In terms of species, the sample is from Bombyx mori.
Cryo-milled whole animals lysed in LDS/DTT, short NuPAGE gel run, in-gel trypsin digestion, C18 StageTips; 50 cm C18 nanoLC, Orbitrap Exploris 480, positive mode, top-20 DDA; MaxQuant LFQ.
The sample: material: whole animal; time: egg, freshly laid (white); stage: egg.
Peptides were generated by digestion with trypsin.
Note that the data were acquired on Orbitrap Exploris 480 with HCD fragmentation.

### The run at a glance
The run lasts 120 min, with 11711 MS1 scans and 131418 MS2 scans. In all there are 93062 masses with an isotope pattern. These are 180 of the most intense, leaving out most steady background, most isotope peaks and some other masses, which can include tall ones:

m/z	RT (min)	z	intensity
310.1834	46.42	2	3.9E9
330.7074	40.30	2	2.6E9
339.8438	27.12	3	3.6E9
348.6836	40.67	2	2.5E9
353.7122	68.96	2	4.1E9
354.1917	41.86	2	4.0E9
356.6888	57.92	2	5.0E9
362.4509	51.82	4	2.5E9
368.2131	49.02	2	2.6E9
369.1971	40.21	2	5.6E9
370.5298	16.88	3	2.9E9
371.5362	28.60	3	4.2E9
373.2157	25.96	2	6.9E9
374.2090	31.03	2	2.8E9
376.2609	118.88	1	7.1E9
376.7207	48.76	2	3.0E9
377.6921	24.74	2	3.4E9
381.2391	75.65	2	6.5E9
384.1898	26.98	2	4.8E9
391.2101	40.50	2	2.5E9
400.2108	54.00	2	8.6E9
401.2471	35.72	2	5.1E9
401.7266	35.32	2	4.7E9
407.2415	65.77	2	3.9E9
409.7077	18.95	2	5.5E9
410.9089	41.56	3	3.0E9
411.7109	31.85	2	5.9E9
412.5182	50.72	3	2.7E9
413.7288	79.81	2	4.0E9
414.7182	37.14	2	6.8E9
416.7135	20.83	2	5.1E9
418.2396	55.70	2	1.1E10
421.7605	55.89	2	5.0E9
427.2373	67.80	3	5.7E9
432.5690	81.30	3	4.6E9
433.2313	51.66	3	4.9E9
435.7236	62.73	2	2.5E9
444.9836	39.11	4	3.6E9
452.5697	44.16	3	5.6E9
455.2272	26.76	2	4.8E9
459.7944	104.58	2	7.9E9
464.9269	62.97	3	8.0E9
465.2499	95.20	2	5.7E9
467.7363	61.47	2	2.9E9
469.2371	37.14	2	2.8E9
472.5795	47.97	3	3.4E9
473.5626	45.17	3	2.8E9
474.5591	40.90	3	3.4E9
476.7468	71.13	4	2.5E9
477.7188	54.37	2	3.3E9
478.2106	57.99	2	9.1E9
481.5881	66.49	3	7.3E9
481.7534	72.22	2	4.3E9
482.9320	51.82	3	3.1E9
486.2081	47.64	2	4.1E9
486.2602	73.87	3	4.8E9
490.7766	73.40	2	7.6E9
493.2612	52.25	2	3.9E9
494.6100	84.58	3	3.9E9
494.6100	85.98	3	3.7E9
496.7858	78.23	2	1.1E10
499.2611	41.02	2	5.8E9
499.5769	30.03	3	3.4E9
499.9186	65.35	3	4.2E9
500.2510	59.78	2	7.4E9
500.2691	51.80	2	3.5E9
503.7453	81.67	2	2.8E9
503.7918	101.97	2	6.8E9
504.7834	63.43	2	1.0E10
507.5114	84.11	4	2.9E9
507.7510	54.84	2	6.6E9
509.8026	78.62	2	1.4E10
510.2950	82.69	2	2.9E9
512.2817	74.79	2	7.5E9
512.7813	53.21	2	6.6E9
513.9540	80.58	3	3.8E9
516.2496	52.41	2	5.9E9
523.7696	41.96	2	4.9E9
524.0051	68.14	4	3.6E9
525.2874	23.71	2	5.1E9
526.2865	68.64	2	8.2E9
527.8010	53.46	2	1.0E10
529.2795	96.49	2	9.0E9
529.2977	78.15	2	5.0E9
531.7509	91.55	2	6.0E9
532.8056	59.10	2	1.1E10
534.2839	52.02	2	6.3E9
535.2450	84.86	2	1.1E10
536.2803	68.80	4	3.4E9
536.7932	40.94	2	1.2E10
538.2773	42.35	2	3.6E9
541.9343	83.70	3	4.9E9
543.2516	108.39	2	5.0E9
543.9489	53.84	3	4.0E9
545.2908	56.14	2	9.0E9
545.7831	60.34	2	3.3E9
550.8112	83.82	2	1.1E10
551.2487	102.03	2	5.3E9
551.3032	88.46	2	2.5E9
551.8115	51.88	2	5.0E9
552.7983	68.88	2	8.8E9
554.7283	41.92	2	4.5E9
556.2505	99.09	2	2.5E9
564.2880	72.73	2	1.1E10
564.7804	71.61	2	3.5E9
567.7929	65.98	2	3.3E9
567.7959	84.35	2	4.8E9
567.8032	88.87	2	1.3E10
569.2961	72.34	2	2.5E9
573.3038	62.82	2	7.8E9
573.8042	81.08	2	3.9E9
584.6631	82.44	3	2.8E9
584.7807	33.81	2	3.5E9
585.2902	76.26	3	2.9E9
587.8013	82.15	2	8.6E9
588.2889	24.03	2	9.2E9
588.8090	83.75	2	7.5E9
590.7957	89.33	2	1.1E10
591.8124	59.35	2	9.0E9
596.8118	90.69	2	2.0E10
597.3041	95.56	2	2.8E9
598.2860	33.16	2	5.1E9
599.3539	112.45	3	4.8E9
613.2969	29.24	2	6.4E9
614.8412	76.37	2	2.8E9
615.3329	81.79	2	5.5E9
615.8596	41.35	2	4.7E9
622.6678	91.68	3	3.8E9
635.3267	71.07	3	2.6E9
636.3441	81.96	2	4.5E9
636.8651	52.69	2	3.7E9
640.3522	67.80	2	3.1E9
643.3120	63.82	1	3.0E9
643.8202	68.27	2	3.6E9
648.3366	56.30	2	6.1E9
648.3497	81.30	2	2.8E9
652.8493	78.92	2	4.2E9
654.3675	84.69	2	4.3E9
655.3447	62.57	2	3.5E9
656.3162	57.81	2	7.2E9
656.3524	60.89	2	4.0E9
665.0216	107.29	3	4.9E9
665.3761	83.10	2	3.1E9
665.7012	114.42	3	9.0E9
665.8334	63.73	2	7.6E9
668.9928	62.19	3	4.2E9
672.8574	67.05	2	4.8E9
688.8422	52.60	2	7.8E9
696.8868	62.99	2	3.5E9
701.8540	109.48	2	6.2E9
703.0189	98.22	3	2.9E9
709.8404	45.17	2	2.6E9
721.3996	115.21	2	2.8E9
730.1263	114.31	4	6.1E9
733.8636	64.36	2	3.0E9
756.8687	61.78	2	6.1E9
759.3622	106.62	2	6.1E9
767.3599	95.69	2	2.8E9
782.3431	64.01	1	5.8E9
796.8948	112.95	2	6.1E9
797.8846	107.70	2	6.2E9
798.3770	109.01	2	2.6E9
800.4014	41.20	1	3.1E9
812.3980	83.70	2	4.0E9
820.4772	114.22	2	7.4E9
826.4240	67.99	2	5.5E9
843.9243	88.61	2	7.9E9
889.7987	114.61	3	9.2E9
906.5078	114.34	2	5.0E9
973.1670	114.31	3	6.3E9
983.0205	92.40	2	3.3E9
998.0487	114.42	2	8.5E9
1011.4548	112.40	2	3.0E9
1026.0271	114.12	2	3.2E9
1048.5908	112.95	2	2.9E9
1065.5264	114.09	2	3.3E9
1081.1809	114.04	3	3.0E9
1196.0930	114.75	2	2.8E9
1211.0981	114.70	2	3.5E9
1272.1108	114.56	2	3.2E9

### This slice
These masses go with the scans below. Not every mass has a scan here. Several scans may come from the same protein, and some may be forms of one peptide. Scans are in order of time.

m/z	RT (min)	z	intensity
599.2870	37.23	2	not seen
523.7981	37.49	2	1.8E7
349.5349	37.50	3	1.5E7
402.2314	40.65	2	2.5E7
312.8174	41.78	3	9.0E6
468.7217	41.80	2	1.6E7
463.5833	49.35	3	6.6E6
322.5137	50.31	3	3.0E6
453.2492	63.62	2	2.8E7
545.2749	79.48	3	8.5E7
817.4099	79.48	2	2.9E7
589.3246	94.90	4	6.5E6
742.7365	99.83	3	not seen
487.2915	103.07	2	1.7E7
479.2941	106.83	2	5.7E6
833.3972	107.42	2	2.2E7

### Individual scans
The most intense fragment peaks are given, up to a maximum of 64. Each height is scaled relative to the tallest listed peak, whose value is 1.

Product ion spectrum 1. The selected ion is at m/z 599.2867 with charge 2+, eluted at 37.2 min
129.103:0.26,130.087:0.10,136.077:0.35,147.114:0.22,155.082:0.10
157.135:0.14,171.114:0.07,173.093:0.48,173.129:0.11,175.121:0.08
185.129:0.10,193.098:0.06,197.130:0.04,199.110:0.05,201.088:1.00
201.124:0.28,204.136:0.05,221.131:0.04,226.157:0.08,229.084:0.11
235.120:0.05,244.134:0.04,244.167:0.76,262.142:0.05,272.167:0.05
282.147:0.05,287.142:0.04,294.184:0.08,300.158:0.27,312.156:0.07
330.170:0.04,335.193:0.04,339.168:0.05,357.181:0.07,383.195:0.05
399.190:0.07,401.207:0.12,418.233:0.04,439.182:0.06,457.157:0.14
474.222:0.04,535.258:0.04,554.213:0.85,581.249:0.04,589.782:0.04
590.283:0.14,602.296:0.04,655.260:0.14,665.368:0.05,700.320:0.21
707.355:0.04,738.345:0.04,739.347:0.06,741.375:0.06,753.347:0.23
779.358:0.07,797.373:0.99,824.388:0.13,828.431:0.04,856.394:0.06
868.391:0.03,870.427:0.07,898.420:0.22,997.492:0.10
Possible peptides:
- AEVTPPEDDPK: confident
Labelled peaks: y1-H2O (129.103) | y1-NH3 (130.087) | y1 (147.114) | internal-TP-CO (171.114) | a2 (173.093) | internal-VT-CO (173.129) | internal-TP (199.110) | b2 (201.088) | internal-VT (201.124) | y2-H2O (226.157) | y2 (244.167) | b3-H2O (282.147) | b3 (300.158) | internal-EVT-H2O (312.156) | internal-EVT (330.170) | b4-H2O (383.195) | y7²⁺ (399.190) | b4 (401.207) | internal-PPED (439.182) | internal-PEDD (457.157) | y4 (474.222) | internal-PPEDD (554.213) | p-H2O²⁺ (590.283) | y6 (700.320) | y7-H2O (779.358) | y7 (797.373) | y8 (898.420) | y9 (997.492)

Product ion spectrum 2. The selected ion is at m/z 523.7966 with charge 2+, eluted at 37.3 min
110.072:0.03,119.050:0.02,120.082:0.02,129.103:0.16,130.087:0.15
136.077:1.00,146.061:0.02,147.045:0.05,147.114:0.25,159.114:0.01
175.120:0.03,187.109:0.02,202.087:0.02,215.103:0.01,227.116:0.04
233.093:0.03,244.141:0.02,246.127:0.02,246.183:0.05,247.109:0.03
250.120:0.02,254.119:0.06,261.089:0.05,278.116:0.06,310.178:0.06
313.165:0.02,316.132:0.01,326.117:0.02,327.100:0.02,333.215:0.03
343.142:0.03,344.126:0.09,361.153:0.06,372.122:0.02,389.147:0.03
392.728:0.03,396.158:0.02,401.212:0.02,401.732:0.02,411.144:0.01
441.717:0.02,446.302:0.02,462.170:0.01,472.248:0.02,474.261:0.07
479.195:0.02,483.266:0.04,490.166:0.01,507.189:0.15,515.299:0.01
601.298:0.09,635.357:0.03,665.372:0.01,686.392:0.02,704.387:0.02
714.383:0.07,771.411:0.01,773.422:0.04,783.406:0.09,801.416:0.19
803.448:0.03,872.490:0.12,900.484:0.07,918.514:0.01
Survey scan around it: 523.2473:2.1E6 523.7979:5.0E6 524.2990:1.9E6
Possible peptides:
- SRVEELSVK: confident
Labelled peaks: y1-H2O (129.103) | y1-NH3 (130.087) | y1 (147.114) | b2-NH3 (227.116) | b2 (244.141) | y2 (246.183) | y3 (333.215) | b7²⁺ (401.212) | y4 (446.302) | b5 (601.298) | a6 (686.392) | y6 (704.387) | b6 (714.383) | a7 (773.422) | b7-H2O (783.406) | b7 (801.416) | a8 (872.490) | b8 (900.484)

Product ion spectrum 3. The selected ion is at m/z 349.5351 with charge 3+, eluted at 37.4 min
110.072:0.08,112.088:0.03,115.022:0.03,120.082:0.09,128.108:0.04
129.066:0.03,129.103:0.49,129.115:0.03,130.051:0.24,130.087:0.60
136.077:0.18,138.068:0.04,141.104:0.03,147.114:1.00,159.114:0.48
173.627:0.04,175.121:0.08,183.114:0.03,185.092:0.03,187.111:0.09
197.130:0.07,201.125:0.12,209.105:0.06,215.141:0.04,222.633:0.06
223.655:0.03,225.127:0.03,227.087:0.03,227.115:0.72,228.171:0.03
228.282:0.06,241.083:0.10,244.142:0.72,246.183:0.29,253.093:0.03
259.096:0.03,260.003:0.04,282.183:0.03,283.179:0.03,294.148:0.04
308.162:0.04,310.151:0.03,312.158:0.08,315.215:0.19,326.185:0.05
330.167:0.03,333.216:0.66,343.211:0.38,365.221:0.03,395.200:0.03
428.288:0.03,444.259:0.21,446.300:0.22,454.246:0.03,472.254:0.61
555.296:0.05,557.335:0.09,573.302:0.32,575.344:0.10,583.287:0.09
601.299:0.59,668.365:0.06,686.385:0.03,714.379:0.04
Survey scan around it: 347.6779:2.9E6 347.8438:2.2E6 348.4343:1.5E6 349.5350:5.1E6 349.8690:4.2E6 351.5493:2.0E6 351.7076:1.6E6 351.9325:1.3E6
Same neutral mass as scan 2, at another charge and at about the same time. The peaks in common include that scan's b2, b5, b6, y1, y2, y3 and y4.
Possible peptides:
- SRVEELSVK: confident
Labelled peaks: imm(R-NH3) (112.088) | y1-H2O (129.103) | imm(R) (129.115) | y1-NH3 (130.087) | y1 (147.114) | internal-SV-CO (159.114) | internal-LS-H2O (183.114) | internal-SV (187.111) | internal-LS (201.125) | y4-NH3²⁺ (215.141) | y4²⁺ (223.655) | b2-NH3 (227.115) | y2-H2O (228.171) | internal-EE-H2O (241.083) | b2 (244.142) | y2 (246.183) | internal-EE (259.096) | internal-ELS-H2O (312.158) | a3 (315.215) | b3-NH3 (326.185) | internal-ELS (330.167) | y3 (333.216) | b3 (343.211) | y4-H2O (428.288) | a4 (444.259) | y4 (446.300) | b4-H2O (454.246) | b4 (472.254) | y5-H2O (557.335) | a5 (573.302) | y5 (575.344) | b5-H2O (583.287) | b5 (601.299) | a6 (686.385) | b6 (714.379)

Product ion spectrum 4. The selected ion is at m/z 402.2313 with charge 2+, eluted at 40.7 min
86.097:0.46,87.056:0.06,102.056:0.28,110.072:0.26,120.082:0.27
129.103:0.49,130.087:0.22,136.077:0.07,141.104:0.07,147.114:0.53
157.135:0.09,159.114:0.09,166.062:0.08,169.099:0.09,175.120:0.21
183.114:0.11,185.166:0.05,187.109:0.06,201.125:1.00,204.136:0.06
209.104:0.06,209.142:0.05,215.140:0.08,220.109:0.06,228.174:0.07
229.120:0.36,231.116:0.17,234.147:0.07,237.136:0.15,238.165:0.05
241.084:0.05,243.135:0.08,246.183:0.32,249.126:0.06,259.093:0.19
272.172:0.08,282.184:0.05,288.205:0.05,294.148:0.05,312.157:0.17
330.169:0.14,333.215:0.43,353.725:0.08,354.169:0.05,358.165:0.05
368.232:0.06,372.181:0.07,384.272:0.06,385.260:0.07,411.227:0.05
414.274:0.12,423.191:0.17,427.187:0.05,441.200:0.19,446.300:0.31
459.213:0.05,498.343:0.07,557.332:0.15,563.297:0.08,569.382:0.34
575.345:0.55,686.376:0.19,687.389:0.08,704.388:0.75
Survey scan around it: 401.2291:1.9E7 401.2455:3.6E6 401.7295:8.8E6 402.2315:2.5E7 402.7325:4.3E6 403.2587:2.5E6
Compared with scan 2, this peptide measures about 243.13 Da lighter. Shared peaks include scan 2's y1, y2, y3, y4 and y6. Moved by the same mass: that scan's b5 to 358.165 (b3 here).
Possible peptides:
- VEELSVK: confident
Labelled peaks: imm(L/I) (86.097) | imm(E) (102.056) | y1-H2O (129.103) | y1-NH3 (130.087) | y1 (147.114) | internal-SV-CO (159.114) | internal-SV-H2O (169.099) | internal-SV (187.109) | a2 (201.125) | y4-NH3²⁺ (215.140) | y2-H2O (228.174) | b2 (229.120) | internal-EE-H2O (241.084) | internal-EL (243.135) | y2 (246.183) | internal-EE (259.093) | a3 (330.169) | y3 (333.215) | internal-EEL-H2O (354.169) | b3 (358.165) | internal-EEL (372.181) | y4 (446.300) | internal-EELS (459.213) | y5-H2O (557.332) | y5 (575.345) | y6-H2O (686.376) | y6 (704.388)

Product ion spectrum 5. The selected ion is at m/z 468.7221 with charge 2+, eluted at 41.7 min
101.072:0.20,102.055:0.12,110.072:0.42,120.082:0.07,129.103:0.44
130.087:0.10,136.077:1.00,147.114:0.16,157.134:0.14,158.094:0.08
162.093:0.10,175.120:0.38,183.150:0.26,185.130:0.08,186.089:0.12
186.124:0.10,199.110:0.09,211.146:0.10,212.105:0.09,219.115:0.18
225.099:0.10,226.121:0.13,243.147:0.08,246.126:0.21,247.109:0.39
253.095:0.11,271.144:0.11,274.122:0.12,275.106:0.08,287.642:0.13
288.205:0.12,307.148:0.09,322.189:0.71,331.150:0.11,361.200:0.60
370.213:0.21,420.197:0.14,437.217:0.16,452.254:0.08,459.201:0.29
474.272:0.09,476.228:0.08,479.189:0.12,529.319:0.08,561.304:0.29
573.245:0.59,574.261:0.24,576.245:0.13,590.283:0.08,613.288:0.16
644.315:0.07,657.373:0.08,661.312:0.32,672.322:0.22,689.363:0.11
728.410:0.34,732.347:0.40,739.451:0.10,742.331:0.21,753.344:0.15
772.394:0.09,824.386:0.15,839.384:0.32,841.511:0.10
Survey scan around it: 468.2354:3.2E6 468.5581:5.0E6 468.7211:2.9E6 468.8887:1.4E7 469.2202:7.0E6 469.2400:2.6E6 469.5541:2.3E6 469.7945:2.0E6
Possible peptides:
- PPEHDWR: confident
Labelled peaks: imm(E) (102.055) | imm(H) (110.072) | y1-NH3 (158.094) | y1 (175.120) | y4²⁺ (307.148) | y2 (361.200) | y6²⁺ (420.197) | y3-NH3 (459.201) | y3 (476.228) | internal-PEHD (479.189) | b5 (576.245) | y4 (613.288) | y5 (742.331) | y6 (839.384)

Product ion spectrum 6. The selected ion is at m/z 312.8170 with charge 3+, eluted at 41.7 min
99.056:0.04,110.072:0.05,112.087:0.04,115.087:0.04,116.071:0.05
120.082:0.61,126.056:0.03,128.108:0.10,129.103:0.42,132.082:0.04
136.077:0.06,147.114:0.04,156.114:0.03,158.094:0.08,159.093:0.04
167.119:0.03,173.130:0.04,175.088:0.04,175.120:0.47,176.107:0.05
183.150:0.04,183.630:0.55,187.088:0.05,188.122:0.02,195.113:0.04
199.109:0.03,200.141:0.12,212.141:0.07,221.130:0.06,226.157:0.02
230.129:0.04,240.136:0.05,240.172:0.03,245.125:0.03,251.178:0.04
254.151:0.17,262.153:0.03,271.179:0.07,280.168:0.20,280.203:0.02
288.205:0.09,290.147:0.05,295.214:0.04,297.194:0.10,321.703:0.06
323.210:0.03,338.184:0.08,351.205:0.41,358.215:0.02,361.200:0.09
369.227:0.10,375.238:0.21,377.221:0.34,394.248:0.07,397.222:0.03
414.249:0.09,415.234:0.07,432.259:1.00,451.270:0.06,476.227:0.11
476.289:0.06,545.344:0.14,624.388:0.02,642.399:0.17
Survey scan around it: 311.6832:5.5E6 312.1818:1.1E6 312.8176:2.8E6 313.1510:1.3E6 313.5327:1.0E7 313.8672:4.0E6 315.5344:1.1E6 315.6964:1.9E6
Possible peptides: no reliable match

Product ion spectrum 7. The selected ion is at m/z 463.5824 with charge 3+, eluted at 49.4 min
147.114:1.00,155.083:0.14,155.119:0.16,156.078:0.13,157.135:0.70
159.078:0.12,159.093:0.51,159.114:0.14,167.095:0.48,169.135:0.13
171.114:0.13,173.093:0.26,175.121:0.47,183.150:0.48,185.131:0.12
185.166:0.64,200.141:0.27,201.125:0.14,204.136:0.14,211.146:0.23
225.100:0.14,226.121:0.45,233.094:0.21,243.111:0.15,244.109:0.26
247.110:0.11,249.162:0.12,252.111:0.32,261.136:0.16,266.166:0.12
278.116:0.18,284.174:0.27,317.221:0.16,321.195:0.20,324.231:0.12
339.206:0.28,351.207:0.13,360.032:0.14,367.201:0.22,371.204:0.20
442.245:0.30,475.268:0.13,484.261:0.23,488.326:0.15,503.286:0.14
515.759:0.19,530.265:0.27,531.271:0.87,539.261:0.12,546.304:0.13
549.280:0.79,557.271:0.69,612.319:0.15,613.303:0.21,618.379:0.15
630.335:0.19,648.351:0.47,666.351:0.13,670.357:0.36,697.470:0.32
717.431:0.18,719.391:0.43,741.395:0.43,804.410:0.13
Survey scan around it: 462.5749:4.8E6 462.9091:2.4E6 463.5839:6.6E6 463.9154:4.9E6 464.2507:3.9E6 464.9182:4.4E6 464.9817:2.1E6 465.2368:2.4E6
Possible peptides:
- H[+57.0215]GPISVAIDASHK: possible
- [+57.0215]-HGPISVAIDASHK: unlikely
Too few site-determining ions to place the modification firmly.
Labelled peaks, taking the likeliest candidate: y1 (147.114) | a1 (167.095) | b2 (252.111) | y2 (284.174) | y3 (371.204) | y4 (442.245) | b5-H2O (531.271) | y5-H2O (539.261) | b5 (549.280) | y5 (557.271) | b6-H2O (630.335) | b6 (648.351) | y6 (670.357) | b7 (719.391) | y7 (741.395)

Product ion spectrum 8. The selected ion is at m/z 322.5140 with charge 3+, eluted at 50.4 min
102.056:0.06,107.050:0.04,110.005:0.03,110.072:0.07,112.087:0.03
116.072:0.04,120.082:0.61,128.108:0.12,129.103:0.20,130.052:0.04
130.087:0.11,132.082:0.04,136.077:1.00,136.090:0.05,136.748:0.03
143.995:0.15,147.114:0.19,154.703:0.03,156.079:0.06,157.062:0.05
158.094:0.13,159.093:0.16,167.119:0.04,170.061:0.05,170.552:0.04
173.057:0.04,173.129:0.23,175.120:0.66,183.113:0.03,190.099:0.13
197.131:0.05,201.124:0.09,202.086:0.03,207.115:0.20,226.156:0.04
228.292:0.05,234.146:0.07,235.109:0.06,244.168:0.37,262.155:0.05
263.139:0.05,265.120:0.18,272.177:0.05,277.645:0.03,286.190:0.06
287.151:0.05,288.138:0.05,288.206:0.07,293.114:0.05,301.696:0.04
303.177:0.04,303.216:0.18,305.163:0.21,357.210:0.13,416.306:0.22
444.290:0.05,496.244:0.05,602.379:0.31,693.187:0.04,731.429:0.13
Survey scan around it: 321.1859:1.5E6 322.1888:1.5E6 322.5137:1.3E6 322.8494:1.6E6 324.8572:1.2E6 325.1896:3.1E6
Possible peptides:
- AYEWIKR: confident
Labelled peaks: imm(E) (102.056) | imm(R-NH3) (112.087) | imm(Y) (136.077) | y1-NH3 (158.094) | imm(W) (159.093) | y1 (175.120) | a2 (207.115) | b2 (235.109) | internal-YE-CO (265.120) | y2-NH3 (286.190) | internal-YE (293.114) | y4²⁺ (301.696) | y2 (303.216) | y5-H2O²⁺ (357.210) | y3 (416.306) | y4 (602.379) | y5 (731.429)

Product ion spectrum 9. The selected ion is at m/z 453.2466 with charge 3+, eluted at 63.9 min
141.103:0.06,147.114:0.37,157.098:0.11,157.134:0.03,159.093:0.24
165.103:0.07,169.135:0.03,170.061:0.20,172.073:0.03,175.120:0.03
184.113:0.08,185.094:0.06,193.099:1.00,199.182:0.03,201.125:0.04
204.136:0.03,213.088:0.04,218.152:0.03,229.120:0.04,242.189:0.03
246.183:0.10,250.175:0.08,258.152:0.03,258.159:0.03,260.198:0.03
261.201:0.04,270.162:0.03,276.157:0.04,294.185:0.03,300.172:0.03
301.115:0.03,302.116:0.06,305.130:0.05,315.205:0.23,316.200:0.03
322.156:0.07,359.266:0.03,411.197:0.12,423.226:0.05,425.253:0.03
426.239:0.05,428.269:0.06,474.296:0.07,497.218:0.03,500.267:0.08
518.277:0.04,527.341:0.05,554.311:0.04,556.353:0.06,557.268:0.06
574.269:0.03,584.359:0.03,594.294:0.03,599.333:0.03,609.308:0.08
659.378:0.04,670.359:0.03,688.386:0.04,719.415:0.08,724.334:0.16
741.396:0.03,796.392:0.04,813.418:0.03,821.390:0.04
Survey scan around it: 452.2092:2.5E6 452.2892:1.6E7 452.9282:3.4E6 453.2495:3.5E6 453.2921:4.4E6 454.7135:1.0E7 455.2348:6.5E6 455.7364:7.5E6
Possible peptides:
- [+26.0157]-HGPISVAIDASHK: unlikely
Labelled peaks: y1 (147.114) | b6-H2O²⁺ (300.172) | b5-H2O (500.267) | b5 (518.277) | y5 (557.268) | b6-H2O (599.333) | y6 (670.359) | b7 (688.386) | y7 (741.396)

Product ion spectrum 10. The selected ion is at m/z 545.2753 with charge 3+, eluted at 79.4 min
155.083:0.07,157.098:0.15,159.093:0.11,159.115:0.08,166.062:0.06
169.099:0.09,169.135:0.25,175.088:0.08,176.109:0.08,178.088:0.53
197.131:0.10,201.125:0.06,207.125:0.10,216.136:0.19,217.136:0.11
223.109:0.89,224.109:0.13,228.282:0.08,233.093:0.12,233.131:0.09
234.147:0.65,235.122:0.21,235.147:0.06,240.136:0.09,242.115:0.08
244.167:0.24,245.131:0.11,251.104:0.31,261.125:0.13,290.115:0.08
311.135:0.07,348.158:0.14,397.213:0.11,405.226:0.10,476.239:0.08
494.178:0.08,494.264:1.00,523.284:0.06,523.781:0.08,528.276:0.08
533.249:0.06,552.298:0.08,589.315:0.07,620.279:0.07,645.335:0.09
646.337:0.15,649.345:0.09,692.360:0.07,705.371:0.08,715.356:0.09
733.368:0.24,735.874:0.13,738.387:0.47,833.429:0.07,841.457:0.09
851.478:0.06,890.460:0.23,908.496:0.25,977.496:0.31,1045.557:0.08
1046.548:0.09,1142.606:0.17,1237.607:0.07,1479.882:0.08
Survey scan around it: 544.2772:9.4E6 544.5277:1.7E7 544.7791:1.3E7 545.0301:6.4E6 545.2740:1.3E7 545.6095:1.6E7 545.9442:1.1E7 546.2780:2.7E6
Possible peptides:
- YSGPSPHGLPFPYSK: confident
Labelled peaks: internal-GP (155.083) | internal-PH-CO (207.125) | y2-H2O (216.136) | internal-PF-CO (217.136) | a2 (223.109) | b2-H2O (233.093) | internal-PY-CO (233.131) | y2 (234.147) | internal-PH (235.122) | internal-SGP (242.115) | internal-PF (245.131) | b2 (251.104) | internal-PY (261.125) | b3-H2O (290.115) | internal-PYS (348.158) | y3 (397.213) | internal-PHGL (405.226) | y4 (494.264) | y9²⁺ (523.284) | y9²⁺ iso1 (523.781) | internal-PSPHGL (589.315) | internal-PHGLPF (649.345) | y13²⁺ (692.360) | y14²⁺ (735.874) | y6 (738.387) | y7 (851.478) | y8 (908.496) | y9 (1045.557) | y10 (1142.606) | b12 (1237.607)

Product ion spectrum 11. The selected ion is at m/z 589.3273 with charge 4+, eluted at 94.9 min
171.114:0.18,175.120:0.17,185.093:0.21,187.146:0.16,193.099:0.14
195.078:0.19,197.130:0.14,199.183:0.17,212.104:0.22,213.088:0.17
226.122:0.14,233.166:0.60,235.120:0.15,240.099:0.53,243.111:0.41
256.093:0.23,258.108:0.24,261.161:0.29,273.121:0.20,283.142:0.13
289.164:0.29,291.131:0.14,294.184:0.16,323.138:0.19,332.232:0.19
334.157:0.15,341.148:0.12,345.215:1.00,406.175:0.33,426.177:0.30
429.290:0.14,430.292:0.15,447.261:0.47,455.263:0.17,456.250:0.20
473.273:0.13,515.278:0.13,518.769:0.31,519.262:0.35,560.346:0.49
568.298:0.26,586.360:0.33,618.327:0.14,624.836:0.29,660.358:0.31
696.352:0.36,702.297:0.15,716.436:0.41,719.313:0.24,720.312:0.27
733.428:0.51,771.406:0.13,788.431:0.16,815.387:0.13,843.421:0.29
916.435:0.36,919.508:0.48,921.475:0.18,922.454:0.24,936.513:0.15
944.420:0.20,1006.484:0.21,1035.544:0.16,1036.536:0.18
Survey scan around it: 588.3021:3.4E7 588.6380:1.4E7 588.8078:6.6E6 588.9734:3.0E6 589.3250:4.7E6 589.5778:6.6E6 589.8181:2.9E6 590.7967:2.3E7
Possible peptides:
- NKVEELDHAVLAVGYGVLN[+0.9840]GKK: likely
Labelled peaks: b2-NH3 (226.122) | y3 (332.232) | y4 (447.261) | y5 (560.346) | b10²⁺ (568.298) | b11²⁺ (624.836) | b12²⁺ (660.358) | y7 (716.436)

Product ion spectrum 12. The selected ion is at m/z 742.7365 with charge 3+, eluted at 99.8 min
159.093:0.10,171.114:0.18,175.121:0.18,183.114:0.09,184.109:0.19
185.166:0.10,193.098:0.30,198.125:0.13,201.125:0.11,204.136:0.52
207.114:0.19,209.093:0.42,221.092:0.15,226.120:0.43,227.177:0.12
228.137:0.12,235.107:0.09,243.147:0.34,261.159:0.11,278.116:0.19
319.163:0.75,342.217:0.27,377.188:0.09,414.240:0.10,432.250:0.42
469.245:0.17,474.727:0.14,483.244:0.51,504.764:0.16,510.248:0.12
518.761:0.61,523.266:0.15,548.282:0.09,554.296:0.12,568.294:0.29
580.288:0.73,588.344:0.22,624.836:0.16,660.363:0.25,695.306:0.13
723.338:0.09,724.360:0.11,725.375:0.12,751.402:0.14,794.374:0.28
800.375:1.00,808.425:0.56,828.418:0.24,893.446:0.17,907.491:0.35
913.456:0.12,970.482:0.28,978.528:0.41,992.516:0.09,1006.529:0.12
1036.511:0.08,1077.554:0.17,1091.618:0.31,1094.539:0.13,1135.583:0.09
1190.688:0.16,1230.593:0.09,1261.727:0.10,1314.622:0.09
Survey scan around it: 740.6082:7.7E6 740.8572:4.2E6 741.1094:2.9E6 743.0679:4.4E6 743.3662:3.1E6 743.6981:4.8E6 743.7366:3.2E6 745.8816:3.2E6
Possible peptides:
- NKVEELDHAVLAVGYGVLN[+0.9840]GK: confident
Labelled peaks: internal-AV (171.114) | internal-GY-CO (193.098) | y2 (204.136) | internal-GY (221.092) | b2-NH3 (226.120) | internal-AVG (228.137) | b2 (243.147) | internal-GYG (278.116) | y3 (319.163) | b3 (342.217) | internal-VGYG (377.188) | y4-H2O (414.240) | y4 (432.250) | b8-NH3²⁺ (474.727) | b8²⁺ (483.244) | b9-NH3²⁺ (510.248) | b9²⁺ (518.761) | b10²⁺ (568.294) | y6 (588.344) | b11²⁺ (624.836) | b12²⁺ (660.363) | y7 (751.402) | y8 (808.425) | b7 (828.418) | y9 (907.491) | y10 (978.528) | b9 (1036.511) | y11 (1091.618) | b10 (1135.583) | y12 (1190.688) | y13 (1261.727)

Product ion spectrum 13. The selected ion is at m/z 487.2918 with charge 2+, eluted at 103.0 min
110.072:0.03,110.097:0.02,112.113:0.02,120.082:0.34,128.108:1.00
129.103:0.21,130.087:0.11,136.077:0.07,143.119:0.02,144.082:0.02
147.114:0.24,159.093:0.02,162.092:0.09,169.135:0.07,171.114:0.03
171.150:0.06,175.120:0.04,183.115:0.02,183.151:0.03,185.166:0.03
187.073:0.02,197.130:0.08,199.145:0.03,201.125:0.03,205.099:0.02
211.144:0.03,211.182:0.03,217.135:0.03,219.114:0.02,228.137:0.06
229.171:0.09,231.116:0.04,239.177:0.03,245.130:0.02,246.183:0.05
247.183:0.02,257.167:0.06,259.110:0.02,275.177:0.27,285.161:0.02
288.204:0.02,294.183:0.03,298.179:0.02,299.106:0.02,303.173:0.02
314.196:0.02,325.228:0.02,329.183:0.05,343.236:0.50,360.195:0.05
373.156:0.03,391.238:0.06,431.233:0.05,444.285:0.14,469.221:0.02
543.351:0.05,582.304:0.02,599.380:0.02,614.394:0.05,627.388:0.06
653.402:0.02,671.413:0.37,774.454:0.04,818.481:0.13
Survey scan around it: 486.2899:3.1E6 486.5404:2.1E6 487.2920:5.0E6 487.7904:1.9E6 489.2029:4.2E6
Possible peptides:
- [+42.0106]-LFGAVTPVK: probable
Labelled peaks: imm(F) (120.082) | a1 (128.108) | y1-H2O (129.103) | y1-NH3 (130.087) | internal-AV-CO (143.119) | y1 (147.114) | internal-PV-CO (169.135) | internal-AV (171.114) | internal-VT-H2O (183.115) | internal-PV (197.130) | internal-VT (201.125) | internal-FG (205.099) | internal-GAV (228.137) | y2 (246.183) | a2 (275.177) | b2-H2O (285.161) | internal-VTP (298.179) | b2 (303.173) | y3-H2O (325.228) | internal-GAVT (329.183) | y3 (343.236) | b3 (360.195) | b4 (431.233) | y4 (444.285) | y5 (543.351) | y6 (614.394) | y7-H2O (653.402) | y7 (671.413) | y8 (818.481)

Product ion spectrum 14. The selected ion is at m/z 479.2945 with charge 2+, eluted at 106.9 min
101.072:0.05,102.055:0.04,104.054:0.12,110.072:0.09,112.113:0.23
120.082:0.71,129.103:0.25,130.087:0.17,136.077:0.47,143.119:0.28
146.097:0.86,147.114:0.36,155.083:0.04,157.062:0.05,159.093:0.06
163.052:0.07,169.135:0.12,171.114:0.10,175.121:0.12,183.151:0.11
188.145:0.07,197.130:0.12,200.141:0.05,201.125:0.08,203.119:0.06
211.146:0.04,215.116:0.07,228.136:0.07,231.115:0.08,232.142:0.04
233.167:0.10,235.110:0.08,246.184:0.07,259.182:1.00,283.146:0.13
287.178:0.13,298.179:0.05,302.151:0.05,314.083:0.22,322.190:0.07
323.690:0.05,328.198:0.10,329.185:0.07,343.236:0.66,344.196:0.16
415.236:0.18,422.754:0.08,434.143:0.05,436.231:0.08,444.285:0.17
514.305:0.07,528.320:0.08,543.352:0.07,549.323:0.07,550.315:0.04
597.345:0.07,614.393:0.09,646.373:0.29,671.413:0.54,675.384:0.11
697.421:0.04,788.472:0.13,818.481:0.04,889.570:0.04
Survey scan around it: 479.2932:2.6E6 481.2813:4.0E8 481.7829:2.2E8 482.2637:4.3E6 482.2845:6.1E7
Relative to scan 13, this peptide measures about 15.99 Da lighter. Recurring here: scan 13's y1, y2, y3, y4, y5, y6, y7 and y8. Moved by the same mass: that scan's b2 to 287.178, b3 to 344.196, b4 to 415.236.
Possible peptides:
- [+26.0157]-LFGAVTPVK: probable
Labelled peaks: a1 (112.113) | imm(F) (120.082) | y1-H2O (129.103) | y1-NH3 (130.087) | internal-AV-CO (143.119) | y1 (147.114) | internal-PV-CO (169.135) | internal-AV (171.114) | internal-PV (197.130) | internal-VT (201.125) | internal-GAV (228.136) | y2 (246.184) | a2 (259.182) | b2 (287.178) | internal-VTP (298.179) | internal-GAVT (329.185) | y3 (343.236) | b3 (344.196) | b4 (415.236) | y4 (444.285) | b5 (514.305) | y5 (543.352) | b6-H2O (597.345) | y6 (614.393) | y7 (671.413) | y8 (818.481)

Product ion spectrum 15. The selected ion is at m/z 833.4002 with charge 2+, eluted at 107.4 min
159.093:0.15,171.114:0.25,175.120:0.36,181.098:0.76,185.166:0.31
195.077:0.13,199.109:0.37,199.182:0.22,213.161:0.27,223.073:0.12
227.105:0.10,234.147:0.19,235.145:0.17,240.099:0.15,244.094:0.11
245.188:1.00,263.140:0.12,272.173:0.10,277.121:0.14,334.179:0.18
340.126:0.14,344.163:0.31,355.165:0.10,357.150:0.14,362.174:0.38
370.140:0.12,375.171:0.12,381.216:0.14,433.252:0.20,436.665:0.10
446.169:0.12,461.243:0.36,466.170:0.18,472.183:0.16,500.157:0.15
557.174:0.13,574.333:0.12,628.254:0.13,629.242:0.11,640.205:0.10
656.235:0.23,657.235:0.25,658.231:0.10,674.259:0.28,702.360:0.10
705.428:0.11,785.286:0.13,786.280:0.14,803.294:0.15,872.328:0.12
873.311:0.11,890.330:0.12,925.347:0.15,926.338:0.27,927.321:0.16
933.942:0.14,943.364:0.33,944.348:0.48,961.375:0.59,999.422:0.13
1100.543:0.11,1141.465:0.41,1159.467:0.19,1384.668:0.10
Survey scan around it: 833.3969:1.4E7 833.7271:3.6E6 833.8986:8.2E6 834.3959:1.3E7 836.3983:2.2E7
Possible peptides:
- ENNC[+57.0215]GVESAPTYVLI: confident
Labelled peaks: b2 (244.094) | y2 (245.188) | b3-H2O (340.126) | internal-PTY-H2O (344.163) | internal-PTY (362.174) | internal-C[+57.0215]GVE (446.169) | internal-PTYV (461.243) | b4-H2O (500.157) | b5-H2O (557.174) | b6-H2O (656.235) | b6-NH3 (657.235) | b6 (674.259) | y6 (705.428) | b7-H2O (785.286) | b7-NH3 (786.280) | b7 (803.294) | b8-H2O (872.328) | b8-NH3 (873.311) | b8 (890.330) | b9-H2O (943.364) | b9-NH3 (944.348) | b9 (961.375) | b11-H2O (1141.465) | b11 (1159.467)

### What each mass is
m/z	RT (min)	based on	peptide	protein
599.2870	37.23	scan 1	AEVTPPEDDPK	ATP synthase subunit gamma (Q1HPX4)
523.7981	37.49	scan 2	SRVEELSVK	Counting factor associated protein D (A0A8R2HQW9)
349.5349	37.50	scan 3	SRVEELSVK	Counting factor associated protein D (A0A8R2HQW9)
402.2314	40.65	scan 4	VEELSVK	Counting factor associated protein D (A0A8R2HQW9)
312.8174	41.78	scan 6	not assigned	-
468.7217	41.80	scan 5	PPEHDWR	Counting factor associated protein D (A0A8R2HQW9)
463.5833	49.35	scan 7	H[+57.0215]GPISVAIDASHK (uncertain)	Counting factor associated protein D (A0A8R2HQW9), if the peptide is right
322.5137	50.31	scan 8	AYEWIKR	Counting factor associated protein D (A0A8R2HQW9)
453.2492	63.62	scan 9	[+26.0157]-HGPISVAIDASHK (only a guess)	Counting factor associated protein D (A0A8R2HQW9), if the peptide is right
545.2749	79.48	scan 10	YSGPSPHGLPFPYSK	Counting factor associated protein D (A0A8R2HQW9)
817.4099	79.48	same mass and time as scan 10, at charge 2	YSGPSPHGLPFPYSK	Counting factor associated protein D (A0A8R2HQW9)
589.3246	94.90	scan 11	NKVEELDHAVLAVGYGVLN[+0.9840]GKK (uncertain)	Counting factor associated protein D (A0A8R2HQW9), if the peptide is right
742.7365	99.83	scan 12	NKVEELDHAVLAVGYGVLN[+0.9840]GK	Counting factor associated protein D (A0A8R2HQW9)
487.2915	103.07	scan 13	[+42.0106]-LFGAVTPVK	Counting factor associated protein D (A0A8R2HQW9)
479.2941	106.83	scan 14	[+26.0157]-LFGAVTPVK	Counting factor associated protein D (A0A8R2HQW9)
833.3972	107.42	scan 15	ENNC[+57.0215]GVESAPTYVLI	Counting factor associated protein D (A0A8R2HQW9)

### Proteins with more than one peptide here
- Scans 2, 3, 4, 5, 8, 10, 12, 13, 14 and 15: 8 peptides of Counting factor associated protein D (A0A8R2HQW9). These scans cover residues 328-351, 353-368, 425-431, 511-531 and 556-570 of its 570 residues. Scans 7, 9 and 11 may belong here too.